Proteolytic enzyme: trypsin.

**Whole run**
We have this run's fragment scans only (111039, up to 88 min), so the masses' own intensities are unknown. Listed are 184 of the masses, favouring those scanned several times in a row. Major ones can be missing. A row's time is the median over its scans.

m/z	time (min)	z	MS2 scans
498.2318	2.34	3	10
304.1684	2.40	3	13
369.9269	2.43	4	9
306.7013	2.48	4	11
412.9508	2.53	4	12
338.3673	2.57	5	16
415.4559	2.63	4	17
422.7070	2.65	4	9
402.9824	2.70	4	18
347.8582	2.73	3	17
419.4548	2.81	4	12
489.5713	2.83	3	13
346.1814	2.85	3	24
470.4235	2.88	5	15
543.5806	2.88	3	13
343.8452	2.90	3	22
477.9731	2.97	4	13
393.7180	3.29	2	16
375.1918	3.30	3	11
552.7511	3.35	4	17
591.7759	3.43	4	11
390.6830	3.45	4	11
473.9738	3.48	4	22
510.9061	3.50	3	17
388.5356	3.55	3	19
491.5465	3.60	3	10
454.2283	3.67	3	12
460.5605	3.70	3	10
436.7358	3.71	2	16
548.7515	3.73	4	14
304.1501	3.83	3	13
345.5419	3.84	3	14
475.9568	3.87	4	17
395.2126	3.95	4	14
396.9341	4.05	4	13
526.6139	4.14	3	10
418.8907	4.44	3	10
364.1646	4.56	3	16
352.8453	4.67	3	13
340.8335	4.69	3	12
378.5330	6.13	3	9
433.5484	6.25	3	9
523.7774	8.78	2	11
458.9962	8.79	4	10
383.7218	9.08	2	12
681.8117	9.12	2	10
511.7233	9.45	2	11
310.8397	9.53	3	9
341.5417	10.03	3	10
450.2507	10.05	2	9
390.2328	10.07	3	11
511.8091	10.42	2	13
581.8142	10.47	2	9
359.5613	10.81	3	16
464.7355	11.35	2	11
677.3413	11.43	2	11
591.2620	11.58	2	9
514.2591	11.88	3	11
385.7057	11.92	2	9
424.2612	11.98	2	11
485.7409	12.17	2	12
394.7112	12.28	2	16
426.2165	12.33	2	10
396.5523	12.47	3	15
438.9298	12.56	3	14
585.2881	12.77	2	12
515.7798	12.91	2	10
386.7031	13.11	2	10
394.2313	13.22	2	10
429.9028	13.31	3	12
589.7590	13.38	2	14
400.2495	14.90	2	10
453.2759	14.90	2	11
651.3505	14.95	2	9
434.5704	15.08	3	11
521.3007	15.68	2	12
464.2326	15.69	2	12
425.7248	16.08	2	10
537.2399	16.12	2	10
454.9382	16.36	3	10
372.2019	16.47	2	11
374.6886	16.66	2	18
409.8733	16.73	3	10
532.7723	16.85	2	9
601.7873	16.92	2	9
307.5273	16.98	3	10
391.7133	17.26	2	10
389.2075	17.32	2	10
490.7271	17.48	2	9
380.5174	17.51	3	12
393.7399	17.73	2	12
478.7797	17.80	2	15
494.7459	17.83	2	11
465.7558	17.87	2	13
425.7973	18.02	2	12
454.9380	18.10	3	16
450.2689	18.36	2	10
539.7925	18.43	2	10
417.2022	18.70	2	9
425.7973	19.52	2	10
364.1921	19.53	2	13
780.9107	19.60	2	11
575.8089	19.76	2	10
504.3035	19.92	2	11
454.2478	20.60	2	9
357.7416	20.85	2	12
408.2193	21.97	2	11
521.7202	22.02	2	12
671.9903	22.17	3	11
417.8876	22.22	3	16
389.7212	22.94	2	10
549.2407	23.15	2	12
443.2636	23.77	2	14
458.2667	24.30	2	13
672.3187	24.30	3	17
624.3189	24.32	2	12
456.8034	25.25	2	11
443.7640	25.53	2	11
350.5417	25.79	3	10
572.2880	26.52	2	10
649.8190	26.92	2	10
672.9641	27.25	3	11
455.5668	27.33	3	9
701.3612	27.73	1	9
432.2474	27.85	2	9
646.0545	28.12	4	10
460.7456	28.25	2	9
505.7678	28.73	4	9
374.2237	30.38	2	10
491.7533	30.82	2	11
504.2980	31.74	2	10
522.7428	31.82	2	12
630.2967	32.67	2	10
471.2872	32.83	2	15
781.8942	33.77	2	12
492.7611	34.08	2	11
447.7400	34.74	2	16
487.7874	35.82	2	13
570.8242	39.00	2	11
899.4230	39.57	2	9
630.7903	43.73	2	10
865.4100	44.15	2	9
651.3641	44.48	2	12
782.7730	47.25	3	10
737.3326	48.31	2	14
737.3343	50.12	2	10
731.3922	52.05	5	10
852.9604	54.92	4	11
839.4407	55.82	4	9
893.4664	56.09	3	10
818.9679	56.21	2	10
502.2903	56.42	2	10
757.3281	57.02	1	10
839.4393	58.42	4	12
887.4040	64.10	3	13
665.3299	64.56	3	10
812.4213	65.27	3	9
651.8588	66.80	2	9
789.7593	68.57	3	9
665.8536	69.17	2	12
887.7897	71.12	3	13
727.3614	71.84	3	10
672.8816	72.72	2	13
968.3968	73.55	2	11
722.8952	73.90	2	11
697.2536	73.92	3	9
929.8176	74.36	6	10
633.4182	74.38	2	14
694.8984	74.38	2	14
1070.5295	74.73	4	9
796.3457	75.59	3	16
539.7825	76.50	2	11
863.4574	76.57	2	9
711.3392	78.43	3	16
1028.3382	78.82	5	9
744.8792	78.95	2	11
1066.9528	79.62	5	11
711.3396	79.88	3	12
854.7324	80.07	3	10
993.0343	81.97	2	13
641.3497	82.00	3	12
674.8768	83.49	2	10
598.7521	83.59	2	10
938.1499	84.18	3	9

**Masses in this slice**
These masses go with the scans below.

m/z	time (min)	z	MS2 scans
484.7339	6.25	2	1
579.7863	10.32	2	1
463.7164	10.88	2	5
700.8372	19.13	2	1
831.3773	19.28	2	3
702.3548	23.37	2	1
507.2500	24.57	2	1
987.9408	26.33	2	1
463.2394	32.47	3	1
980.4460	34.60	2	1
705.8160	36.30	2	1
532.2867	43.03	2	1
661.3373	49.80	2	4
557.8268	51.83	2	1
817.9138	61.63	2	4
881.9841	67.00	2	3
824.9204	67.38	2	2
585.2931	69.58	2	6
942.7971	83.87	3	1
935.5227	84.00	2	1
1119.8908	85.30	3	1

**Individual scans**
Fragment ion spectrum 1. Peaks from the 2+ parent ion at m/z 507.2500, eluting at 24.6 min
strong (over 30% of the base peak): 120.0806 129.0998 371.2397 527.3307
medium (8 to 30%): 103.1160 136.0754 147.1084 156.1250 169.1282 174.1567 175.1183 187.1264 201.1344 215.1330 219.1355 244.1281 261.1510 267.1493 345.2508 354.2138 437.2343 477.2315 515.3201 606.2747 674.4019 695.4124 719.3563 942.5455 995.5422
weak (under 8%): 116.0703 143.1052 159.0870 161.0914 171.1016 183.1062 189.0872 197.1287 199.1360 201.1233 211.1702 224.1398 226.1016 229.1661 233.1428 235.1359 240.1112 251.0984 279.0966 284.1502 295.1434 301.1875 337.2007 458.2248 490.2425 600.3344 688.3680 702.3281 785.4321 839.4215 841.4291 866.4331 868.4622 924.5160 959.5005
Best hit: FFIETDNK, probability 0.99
Fragment ions:
y2 261.1510
y4 477.2315
y5 606.2747
y6 719.3563
y7 866.4331
b2 295.1434
y2-NH3 244.1281
y6-NH3 702.3281
a2 267.1493
Imm-F 120.0806

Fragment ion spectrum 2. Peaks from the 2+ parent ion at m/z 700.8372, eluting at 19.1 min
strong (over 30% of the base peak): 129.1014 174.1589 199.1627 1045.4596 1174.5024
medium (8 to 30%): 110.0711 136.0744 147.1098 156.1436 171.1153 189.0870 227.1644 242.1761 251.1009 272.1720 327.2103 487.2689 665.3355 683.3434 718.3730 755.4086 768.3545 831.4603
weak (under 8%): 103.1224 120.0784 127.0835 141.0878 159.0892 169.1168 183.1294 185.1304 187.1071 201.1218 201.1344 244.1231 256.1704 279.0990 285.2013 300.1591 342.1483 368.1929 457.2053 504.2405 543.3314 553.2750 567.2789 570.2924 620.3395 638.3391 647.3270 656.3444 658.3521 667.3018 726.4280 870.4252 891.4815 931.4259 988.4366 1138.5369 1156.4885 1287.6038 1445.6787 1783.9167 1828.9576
Best hit: LLEGGYTYEAER, probability 0.99
Fragment ions:
y4 504.2405
y5 667.3018
y6 768.3545
y7 931.4259
y8 988.4366
y9 1045.4596
y10 1174.5024
y11 1287.6038
y7-H2O 2+ 457.2053
y10-H2O 1156.4885
Imm-Y 136.0744

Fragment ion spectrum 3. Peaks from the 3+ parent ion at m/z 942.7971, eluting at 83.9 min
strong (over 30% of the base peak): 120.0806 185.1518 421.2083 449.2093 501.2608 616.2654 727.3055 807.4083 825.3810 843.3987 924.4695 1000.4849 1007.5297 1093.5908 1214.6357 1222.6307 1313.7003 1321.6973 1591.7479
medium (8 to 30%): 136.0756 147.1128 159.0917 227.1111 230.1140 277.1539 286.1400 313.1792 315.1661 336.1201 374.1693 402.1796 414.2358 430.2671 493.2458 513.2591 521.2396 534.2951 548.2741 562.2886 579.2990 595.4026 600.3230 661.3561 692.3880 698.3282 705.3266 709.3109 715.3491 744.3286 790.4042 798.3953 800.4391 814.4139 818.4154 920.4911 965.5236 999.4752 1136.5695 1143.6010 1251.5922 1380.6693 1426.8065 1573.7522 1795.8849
Best hit: LVPEFFPSIFGPNEDESLDLETTTK via the M+1 peak, probability 0.85
Fragment ions:
y1 147.1128
y5 579.2990
y6 692.3880
y7 807.4083
y8 920.4911
y9 1007.5297
y10 1136.5695
y11 1251.5922
y14 1591.7479
y14-H2O 1573.7522
b12-H2O 1313.7003
PEF internal 374.1693
PEFF internal 521.2396
PEFFPS internal 705.3266
Imm-F 120.0806

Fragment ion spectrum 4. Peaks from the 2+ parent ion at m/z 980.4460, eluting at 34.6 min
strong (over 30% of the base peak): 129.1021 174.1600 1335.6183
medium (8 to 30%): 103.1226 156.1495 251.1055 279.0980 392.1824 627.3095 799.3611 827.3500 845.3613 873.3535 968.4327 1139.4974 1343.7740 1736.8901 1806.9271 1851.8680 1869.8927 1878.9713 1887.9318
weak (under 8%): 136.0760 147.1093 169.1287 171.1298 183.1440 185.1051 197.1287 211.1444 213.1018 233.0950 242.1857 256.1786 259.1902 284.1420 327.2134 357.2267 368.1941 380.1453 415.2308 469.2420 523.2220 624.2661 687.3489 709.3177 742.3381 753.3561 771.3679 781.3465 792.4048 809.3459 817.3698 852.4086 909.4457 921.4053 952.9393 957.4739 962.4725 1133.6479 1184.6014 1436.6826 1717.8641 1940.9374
Best hit: DYIMTPVGNPEDPDGPNK via the M+1 peak, probability 0.99
Fragment ions:
y4 415.2308
y6 627.3095
y7 742.3381
y9 968.4327
y11 1139.4974
y13 1335.6183
b2 279.0980
b3 392.1824
b4 523.2220
b5 624.2661
y1-H2O 129.1021
a2 251.1055
PVGN internal 368.1941
Imm-Y 136.0760

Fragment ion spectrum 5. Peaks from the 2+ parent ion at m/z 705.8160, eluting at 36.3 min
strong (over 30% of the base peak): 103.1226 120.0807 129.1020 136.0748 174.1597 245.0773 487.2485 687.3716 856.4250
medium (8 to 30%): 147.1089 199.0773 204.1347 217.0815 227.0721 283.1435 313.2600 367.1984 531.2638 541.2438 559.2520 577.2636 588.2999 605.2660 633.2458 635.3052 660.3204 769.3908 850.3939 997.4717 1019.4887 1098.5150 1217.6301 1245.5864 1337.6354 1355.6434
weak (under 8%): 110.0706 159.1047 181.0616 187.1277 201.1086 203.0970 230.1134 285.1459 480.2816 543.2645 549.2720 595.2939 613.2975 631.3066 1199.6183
Best hit: EDFYSGTMIYGK, probability 0.99
Fragment ions:
y2 204.1347
y3 367.1984
y4 480.2816
y7 769.3908
y8 856.4250
y9 1019.4887
b2 245.0773
y1-H2O 129.1020
a2 217.0815
Imm-F 120.0807
Imm-Y 136.0748

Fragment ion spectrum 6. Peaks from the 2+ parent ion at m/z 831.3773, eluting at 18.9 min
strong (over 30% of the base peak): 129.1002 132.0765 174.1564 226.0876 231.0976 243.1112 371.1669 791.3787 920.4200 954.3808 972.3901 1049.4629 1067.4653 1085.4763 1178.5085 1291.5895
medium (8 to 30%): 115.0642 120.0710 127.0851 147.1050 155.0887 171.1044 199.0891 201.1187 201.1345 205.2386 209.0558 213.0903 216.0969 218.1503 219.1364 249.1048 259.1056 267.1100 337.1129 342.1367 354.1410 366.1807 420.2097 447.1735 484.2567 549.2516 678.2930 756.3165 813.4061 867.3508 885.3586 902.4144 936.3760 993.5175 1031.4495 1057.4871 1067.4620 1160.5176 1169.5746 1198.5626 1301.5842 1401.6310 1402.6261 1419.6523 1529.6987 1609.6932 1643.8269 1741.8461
Best hit: NQQLEEELEESDAK, probability 0.99
Fragment ions:
y2 218.1503
y4 420.2097
y5 549.2516
y6 678.2930
y7 791.3787
y8 920.4200
y9 1049.4629
y10 1178.5085
y11 1291.5895
y12 1419.6523
b2 243.1112
b3 371.1669
b4 484.2567
y8-H2O 902.4144
y9-H2O 1031.4495
y12-H2O 1401.6310
y12-NH3 1402.6261
y13-H2O 1529.6987
b3-NH3 354.1410

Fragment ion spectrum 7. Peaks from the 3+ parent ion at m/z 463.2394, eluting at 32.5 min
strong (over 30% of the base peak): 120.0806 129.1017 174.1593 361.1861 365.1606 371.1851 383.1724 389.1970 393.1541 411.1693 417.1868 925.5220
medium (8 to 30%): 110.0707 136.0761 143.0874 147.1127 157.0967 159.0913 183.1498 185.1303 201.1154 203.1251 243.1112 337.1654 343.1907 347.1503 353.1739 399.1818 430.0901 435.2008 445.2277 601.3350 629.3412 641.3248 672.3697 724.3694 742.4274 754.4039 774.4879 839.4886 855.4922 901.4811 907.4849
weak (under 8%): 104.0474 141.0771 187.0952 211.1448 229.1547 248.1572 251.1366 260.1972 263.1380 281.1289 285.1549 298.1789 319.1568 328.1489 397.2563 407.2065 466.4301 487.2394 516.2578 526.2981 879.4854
Best hit: LGNAMFIDEHLK, probability 0.99
Fragment ions:
y1 147.1127
y2 260.1972
y3 397.2563
y4 526.2981
y5 641.3248
y6 754.4039
y7 901.4811
b3 285.1549
b5 487.2394
y1-H2O 129.1017
Imm-H 110.0707
Imm-F 120.0806

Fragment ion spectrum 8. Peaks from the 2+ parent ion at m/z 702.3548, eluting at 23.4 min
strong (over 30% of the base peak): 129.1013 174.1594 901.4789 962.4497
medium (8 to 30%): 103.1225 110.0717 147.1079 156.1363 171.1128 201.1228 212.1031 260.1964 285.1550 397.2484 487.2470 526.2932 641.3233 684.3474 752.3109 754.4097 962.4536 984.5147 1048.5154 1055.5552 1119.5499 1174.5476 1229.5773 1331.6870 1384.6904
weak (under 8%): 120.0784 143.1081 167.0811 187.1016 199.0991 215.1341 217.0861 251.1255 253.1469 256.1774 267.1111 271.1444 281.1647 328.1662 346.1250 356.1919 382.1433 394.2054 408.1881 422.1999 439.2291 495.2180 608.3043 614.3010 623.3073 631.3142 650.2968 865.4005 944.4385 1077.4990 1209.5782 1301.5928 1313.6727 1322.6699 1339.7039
Compared with scan 7, this peptide measures about 16.00 Da heavier. Shared peaks include that scan's b3, y2, y4, y5, y6 and y7.
Best hit: LGNAM[Oxidation]FIDEHLK, probability 0.99
Fragment ions:
y2 260.1964
y4 526.2932
y5 641.3233
y6 754.4097
y7 901.4789
y8 1048.5154
y9 1119.5499
b2 171.1128
b3 285.1550
b4 356.1919
b6 650.2968
y1-H2O 129.1013
y5-H2O 623.3073
y8-CH4SO 984.5147
y9-CH4SO 1055.5552
b5-CH4SO 439.2291
IDEH internal 495.2180
Imm-H 110.0717
Imm-F 120.0784

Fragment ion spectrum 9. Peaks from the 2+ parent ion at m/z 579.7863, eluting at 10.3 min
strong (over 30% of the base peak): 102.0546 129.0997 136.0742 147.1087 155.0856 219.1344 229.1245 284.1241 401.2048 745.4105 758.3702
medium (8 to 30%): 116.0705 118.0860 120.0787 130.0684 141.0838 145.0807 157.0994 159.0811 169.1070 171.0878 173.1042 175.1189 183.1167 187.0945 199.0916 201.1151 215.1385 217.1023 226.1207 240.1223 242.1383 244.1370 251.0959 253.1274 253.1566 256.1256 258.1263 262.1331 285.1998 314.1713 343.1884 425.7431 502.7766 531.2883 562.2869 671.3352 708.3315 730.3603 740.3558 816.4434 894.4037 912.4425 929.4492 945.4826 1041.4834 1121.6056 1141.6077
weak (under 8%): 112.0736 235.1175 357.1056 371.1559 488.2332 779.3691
Best hit: KEGDQLSPGEV, probability 0.70
Fragment ions:
y1 118.0860
y4 401.2048
y5 488.2332
b6 671.3352
b7 758.3702
b9 912.4425
b10 1041.4834
b7-H2O 740.3558
Imm-E 102.0546

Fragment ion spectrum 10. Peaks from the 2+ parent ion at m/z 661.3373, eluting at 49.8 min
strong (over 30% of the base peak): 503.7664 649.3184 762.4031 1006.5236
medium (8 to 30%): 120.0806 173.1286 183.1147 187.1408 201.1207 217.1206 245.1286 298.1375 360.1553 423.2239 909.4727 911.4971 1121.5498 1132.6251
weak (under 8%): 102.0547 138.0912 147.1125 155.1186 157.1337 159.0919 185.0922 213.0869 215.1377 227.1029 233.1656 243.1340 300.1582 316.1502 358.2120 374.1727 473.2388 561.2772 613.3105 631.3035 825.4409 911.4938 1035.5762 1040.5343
Best hit: VTDPFLPEFEK, probability 0.99
Fragment ions:
y1 147.1125
y3 423.2239
y5 649.3184
y6 762.4031
y7 909.4727
y8 1006.5236
y8 2+ 503.7664
y9 1121.5498
y9 2+ 561.2772
b2 201.1207
b3 316.1502
y5-H2O 631.3035
b2-H2O 183.1147
b3-H2O 298.1375
a2 173.1286
DP-CO internal 185.0922
DP internal 213.0869
PE internal 227.1029
PF internal 245.1286
PFL internal 358.2120
DPF internal 360.1553
PEF internal 374.1727
DPFL internal 473.2388
Imm-E 102.0547
Imm-F 120.0806

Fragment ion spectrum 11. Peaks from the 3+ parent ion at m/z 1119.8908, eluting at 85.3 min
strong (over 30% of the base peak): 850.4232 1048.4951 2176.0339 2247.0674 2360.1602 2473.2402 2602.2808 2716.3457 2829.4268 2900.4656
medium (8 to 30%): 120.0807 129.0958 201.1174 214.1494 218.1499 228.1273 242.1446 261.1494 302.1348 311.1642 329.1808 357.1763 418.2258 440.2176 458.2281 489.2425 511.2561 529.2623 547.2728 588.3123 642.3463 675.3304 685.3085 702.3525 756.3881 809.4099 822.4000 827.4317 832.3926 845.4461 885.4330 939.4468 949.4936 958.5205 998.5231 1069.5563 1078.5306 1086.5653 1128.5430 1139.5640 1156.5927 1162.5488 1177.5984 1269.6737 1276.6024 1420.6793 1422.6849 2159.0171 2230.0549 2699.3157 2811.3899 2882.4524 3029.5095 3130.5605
Best hit: AGVTEAINELLAPIREEFQNNPEFQEAEAK, probability 0.99
Fragment ions:
y2 218.1499
y4 418.2258
y5 547.2728
y6 675.3304
y7 822.4000
y9 1048.4951
y10 1162.5488
y18 2176.0339
y19 2247.0674
y20 2360.1602
y21 2473.2402
y22 2602.2808
y23 2716.3457
y24 2829.4268
y25 2900.4656
y26 3029.5095
y27 3130.5605
b4 329.1808
b5 458.2281
b6 529.2623
b7 642.3463
b8 756.3881
b9 885.4330
b10 998.5231
b25 2811.3899
y18-NH3 2159.0171
y19-NH3 2230.0549
y23-NH3 2699.3157
y25-H2O 2882.4524
b5-H2O 440.2176
b6-H2O 511.2561
TEA internal 302.1348
INE internal 357.1763
Imm-F 120.0807

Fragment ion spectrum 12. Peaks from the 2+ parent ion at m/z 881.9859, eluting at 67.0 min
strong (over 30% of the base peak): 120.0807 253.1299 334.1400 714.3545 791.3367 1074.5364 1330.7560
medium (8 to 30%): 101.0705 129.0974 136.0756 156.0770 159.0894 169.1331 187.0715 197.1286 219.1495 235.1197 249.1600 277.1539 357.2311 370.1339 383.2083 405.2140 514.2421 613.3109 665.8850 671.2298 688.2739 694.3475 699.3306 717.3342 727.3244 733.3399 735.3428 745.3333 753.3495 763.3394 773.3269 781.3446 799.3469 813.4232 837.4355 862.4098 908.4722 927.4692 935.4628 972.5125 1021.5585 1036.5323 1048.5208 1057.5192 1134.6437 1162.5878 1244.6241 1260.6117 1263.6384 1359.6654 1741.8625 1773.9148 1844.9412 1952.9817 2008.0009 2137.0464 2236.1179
Best hit: GEFVPVLLAETSYPIK, probability 0.90
Fragment ions:
y7 837.4355
y8 908.4722
y9 1021.5585
y10 1134.6437
y12 1330.7560
y12 2+ 665.8850
b2 187.0715
b3 334.1400
Imm-F 120.0807
Imm-Y 136.0756

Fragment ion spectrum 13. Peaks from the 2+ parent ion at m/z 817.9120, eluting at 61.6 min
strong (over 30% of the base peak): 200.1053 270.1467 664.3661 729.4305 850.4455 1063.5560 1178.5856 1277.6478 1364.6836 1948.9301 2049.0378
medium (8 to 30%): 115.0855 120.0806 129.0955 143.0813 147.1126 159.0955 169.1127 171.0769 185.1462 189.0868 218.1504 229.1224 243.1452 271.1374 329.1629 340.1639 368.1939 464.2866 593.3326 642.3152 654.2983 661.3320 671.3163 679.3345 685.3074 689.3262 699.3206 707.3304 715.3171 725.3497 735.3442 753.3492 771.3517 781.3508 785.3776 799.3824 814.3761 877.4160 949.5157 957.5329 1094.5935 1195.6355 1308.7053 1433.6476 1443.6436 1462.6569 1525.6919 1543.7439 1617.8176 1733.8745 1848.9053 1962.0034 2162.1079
Best hit: AAGASVDNVWAEVFAK, probability 0.99
Fragment ions:
y1 147.1126
y2 218.1504
y4 464.2866
y5 593.3326
y6 664.3661
y7 850.4455
y8 949.5157
y9 1063.5560
y10 1178.5856
y11 1277.6478
y12 1364.6836
b2 143.0813
b3 200.1053
b4 271.1374
b9 785.3776
b5-H2O 340.1639
a2 115.0855
a4 243.1452
Imm-F 120.0806

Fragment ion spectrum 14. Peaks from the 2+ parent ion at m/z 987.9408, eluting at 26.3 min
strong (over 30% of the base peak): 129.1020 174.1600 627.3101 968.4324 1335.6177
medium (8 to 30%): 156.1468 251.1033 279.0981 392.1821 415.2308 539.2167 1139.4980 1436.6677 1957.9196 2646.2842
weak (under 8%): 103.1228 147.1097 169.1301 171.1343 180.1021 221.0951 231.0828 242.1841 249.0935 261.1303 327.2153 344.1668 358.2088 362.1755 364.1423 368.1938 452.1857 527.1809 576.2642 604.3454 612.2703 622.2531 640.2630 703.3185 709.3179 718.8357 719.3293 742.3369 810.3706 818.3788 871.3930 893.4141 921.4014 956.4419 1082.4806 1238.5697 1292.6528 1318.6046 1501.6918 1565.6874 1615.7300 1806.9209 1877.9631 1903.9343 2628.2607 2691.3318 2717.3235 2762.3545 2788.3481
Best hit: DYIM[Oxidation]TPVGNPEDPDGPNK, probability 0.99
Fragment ions:
y3 358.2088
y4 415.2308
y6 627.3101
y7 742.3369
y9 968.4324
y10 1082.4806
y11 1139.4980
y12 1238.5697
y13 1335.6177
y14 1436.6677
y14 2+ 718.8357
b2 279.0981
b3 392.1821
b4 539.2167
b5 640.2630
b8 893.4141
y1-H2O 129.1020
y13-NH3 1318.6046
y15-H2O 1565.6874
b5-CH4SO 576.2642
b5-H2O 622.2531
b7-H2O 818.3788
a2 251.1033
a5 612.2703
IM[Oxidation]T-H2O internal 344.1668
IM[Oxidation]T internal 362.1755
PVGN internal 368.1938

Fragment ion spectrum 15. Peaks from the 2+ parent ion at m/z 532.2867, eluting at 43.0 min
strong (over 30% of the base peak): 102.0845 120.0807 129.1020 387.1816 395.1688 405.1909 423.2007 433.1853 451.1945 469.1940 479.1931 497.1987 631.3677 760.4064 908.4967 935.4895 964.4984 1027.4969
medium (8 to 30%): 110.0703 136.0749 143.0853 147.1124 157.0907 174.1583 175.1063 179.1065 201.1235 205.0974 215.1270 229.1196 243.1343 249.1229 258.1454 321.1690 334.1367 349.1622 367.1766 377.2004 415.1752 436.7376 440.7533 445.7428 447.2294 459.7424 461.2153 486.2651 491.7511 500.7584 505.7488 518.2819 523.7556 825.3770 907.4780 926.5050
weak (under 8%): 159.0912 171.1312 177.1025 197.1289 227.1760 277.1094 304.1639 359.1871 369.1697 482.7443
Best hit: VGFEILEEK, probability 0.99
Fragment ions:
y1 147.1124
y3 405.1909
y4 518.2819
y5 631.3677
y6 760.4064
y7 907.4780
y8 964.4984
y8 2+ 482.7443
b3 304.1639
y2-H2O 258.1454
y3-H2O 387.1816
a2 129.1020
GFE internal 334.1367
Imm-F 120.0807

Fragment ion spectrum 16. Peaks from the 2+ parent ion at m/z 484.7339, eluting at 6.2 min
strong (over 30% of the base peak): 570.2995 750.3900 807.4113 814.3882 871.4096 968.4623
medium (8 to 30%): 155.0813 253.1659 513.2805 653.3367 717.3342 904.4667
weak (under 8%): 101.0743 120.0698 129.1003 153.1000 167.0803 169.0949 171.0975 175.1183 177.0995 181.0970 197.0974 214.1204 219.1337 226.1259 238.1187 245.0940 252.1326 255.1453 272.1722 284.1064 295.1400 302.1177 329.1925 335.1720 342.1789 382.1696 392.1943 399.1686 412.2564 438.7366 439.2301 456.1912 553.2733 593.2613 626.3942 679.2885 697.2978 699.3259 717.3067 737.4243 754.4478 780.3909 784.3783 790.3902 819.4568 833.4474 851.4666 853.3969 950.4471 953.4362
Best hit: PGPM[Oxidation]GPSGPR, probability 0.99
Fragment ions:
y1 175.1183
y2 272.1722
y3 329.1925
y5 513.2805
y6 570.2995
y7 717.3342
y8 814.3882
y9 871.4096
b2 155.0813
b3 252.1326
b4 399.1686
b5 456.1912
b8 697.2978
y2-NH3 255.1453
y6-NH3 553.2733
y7-CH4SO 653.3367
y7-H2O 699.3259
y8-CH4SO 750.3900
y9-CH4SO 807.4113
y9-H2O 853.3969
b4-CH4SO 335.1720
b5-CH4SO 392.1943
b8-H2O 679.2885
prec 968.4623
PM[Oxidation] internal 245.0940
GPM[Oxidation] internal 302.1177

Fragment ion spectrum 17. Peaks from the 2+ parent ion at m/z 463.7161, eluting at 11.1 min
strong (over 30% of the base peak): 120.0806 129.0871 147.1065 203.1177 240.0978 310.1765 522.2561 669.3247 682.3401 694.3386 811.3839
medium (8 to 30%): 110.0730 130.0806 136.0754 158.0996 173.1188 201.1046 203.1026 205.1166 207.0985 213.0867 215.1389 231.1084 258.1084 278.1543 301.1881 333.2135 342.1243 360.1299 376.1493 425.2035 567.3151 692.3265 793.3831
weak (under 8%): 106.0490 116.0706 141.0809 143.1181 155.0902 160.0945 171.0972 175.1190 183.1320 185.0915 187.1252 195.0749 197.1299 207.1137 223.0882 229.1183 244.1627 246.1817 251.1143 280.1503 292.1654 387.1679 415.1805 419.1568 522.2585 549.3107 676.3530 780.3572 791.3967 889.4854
Best hit: EQFPDYK, probability 0.90
Fragment ions:
y2 310.1765
y3 425.2035
y4 522.2561
y5 669.3247
b2 258.1084
y2-H2O 292.1654
y6-NH3 780.3572
b2-H2O 240.0978
b3-H2O 387.1679
PDY internal 376.1493
Imm-F 120.0806
Imm-Y 136.0754

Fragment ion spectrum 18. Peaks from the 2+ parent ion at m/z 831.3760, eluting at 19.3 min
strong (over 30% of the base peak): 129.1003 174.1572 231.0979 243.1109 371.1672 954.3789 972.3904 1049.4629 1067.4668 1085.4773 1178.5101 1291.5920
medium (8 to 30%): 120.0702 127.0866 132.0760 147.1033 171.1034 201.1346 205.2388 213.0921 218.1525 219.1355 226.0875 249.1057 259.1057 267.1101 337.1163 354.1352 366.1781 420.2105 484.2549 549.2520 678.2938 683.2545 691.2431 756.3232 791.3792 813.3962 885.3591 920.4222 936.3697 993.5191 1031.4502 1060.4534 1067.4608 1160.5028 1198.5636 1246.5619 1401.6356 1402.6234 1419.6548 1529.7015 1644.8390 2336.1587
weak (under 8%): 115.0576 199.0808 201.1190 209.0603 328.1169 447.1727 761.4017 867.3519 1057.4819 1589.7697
Same precursor as scan 6 and at about the same time. Shared peaks include scan 6's y5, y6, y7, y8, y9, y10, y11 and y12.
Best hit: NQQLEEELEESDAK, probability 0.99
Fragment ions:
y2 218.1525
y4 420.2105
y5 549.2520
y6 678.2938
y7 791.3792
y8 920.4222
y9 1049.4629
y10 1178.5101
y11 1291.5920
y12 1419.6548
b2 243.1109
b3 371.1672
b4 484.2549
y9-H2O 1031.4502
y10-H2O 1160.5028
y12-H2O 1401.6356
y12-NH3 1402.6234
y13-H2O 1529.7015

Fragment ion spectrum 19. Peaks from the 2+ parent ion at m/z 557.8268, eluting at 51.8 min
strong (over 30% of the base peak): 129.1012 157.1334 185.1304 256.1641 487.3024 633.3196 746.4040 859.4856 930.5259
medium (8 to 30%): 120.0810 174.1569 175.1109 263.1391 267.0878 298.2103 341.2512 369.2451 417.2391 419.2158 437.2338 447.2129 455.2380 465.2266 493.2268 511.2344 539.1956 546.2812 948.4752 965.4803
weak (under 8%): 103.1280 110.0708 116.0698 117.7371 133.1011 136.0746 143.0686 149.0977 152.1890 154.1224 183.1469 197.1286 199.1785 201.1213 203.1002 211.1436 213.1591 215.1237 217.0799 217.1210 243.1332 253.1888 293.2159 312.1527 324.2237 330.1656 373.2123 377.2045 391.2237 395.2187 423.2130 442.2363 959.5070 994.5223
Best hit: ALALLSEIER, probability 0.99
Fragment ions:
y3 417.2391
y4 546.2812
y5 633.3196
y6 746.4040
y7 859.4856
y8 930.5259
b2 185.1304
b3 256.1641
b4 369.2451
a2 157.1334
a4 341.2512
LS internal 201.1213
SE internal 217.0799
EI internal 243.1332
LAL internal 298.2103
LSE-H2O internal 312.1527
LSE internal 330.1656

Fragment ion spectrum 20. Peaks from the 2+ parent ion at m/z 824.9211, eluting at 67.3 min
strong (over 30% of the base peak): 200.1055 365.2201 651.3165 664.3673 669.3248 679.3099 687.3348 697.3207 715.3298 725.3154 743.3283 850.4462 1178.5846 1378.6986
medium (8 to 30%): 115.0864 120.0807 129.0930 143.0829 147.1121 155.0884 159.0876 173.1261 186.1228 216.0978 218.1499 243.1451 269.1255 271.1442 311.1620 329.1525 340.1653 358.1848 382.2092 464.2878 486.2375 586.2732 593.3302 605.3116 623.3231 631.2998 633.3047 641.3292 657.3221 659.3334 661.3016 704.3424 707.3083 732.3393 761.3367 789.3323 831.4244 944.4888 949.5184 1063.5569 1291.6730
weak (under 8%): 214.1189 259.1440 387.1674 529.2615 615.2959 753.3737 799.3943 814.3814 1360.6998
Best hit: no peptide assigned

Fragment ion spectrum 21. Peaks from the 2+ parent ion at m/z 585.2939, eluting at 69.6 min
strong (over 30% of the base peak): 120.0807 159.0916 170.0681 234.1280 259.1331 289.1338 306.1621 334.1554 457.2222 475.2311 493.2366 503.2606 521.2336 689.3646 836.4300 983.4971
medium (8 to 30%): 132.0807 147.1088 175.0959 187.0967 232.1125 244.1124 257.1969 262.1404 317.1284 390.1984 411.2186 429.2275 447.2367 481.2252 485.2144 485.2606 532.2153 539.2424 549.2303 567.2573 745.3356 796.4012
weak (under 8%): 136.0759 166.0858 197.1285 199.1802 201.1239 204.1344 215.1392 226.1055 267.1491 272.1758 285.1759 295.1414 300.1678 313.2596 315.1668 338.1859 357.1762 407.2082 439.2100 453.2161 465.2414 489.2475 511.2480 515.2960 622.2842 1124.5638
Best hit: WFFWLQDK, probability 0.98
Fragment ions:
y2 262.1404
y3 390.1984
y5 689.3646
y6 836.4300
y7 983.4971
b2 334.1554
b3 481.2252
a2 306.1621
LQD internal 357.1762
FWL internal 447.2367
Imm-F 120.0807
Imm-W 159.0916

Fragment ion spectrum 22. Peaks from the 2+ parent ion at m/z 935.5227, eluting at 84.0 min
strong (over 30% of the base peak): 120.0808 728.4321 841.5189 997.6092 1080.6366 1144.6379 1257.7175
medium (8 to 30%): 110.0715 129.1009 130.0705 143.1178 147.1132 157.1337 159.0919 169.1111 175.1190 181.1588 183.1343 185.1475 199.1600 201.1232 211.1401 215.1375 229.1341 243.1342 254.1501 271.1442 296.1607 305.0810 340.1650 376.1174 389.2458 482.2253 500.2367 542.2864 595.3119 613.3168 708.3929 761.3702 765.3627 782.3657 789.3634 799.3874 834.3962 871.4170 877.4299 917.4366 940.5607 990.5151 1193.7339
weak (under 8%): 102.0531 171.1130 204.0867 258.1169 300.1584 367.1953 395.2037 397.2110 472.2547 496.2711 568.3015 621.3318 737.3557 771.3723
Best hit: ELAADLLM[Oxidation]GVIPLETIR, probability 0.99
Fragment ions:
y1 175.1190
y3 389.2458
y6 728.4321
y7 841.5189
y9 997.6092
y10 1144.6379
y11 1257.7175
b2 243.1342
b5 500.2367
b6 613.3168
y10-CH4SO 1080.6366
y11-CH4SO 1193.7339
b3-H2O 296.1607
b4-H2O 367.1953
b5-H2O 482.2253
b6-H2O 595.3119
b7-H2O 708.3929
a1 102.0531
a2 215.1375
ADL internal 300.1584

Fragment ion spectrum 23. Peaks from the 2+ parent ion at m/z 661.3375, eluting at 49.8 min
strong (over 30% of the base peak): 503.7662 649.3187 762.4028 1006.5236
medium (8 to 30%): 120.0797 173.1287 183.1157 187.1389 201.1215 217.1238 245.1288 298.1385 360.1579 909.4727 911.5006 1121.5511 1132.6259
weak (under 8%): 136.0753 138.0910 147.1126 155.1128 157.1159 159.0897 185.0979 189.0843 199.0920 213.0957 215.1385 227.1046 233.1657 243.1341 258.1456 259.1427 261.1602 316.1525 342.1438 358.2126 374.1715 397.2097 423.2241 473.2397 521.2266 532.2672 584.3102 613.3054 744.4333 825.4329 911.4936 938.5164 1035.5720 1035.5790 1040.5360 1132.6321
Same precursor as scan 10 and at about the same time. Recurring here: scan 10's y1, y3, y5, y6, y7, y8, y8 2+ and y9.
Best hit: VTDPFLPEFEK, probability 0.99
Fragment ions:
y1 147.1126
y3 423.2241
y5 649.3187
y6 762.4028
y7 909.4727
y8 1006.5236
y8 2+ 503.7662
y9 1121.5511
b2 201.1215
b3 316.1525
y2-H2O 258.1456
b2-H2O 183.1157
b3-H2O 298.1385
a2 173.1287
PE internal 227.1046
FL-CO internal 233.1657
PF internal 245.1288
FL internal 261.1602
PFL internal 358.2126
DPF internal 360.1579
PEF internal 374.1715
DPFL internal 473.2397
PFLPE internal 584.3102
Imm-F 120.0797

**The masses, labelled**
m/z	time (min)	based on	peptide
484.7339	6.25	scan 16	PGPM[Oxidation]GPSGPR
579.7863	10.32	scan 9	KEGDQLSPGEV (uncertain)
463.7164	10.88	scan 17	EQFPDYK
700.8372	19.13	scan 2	LLEGGYTYEAER
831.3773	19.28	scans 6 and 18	NQQLEEELEESDAK
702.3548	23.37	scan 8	LGNAM[Oxidation]FIDEHLK
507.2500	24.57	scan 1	FFIETDNK
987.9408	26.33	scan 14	DYIM[Oxidation]TPVGNPEDPDGPNK
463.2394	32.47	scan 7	LGNAMFIDEHLK
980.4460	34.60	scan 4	DYIMTPVGNPEDPDGPNK via the M+1 peak
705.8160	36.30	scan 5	EDFYSGTMIYGK
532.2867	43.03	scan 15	VGFEILEEK
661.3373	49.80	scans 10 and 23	VTDPFLPEFEK
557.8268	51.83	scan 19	ALALLSEIER
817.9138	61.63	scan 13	AAGASVDNVWAEVFAK
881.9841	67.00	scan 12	GEFVPVLLAETSYPIK
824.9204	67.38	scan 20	unknown
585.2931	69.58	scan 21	WFFWLQDK
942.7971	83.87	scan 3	LVPEFFPSIFGPNEDESLDLETTTK via the M+1 peak
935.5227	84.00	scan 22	ELAADLLM[Oxidation]GVIPLETIR
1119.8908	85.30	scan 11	AGVTEAINELLAPIREEFQNNPEFQEAEAK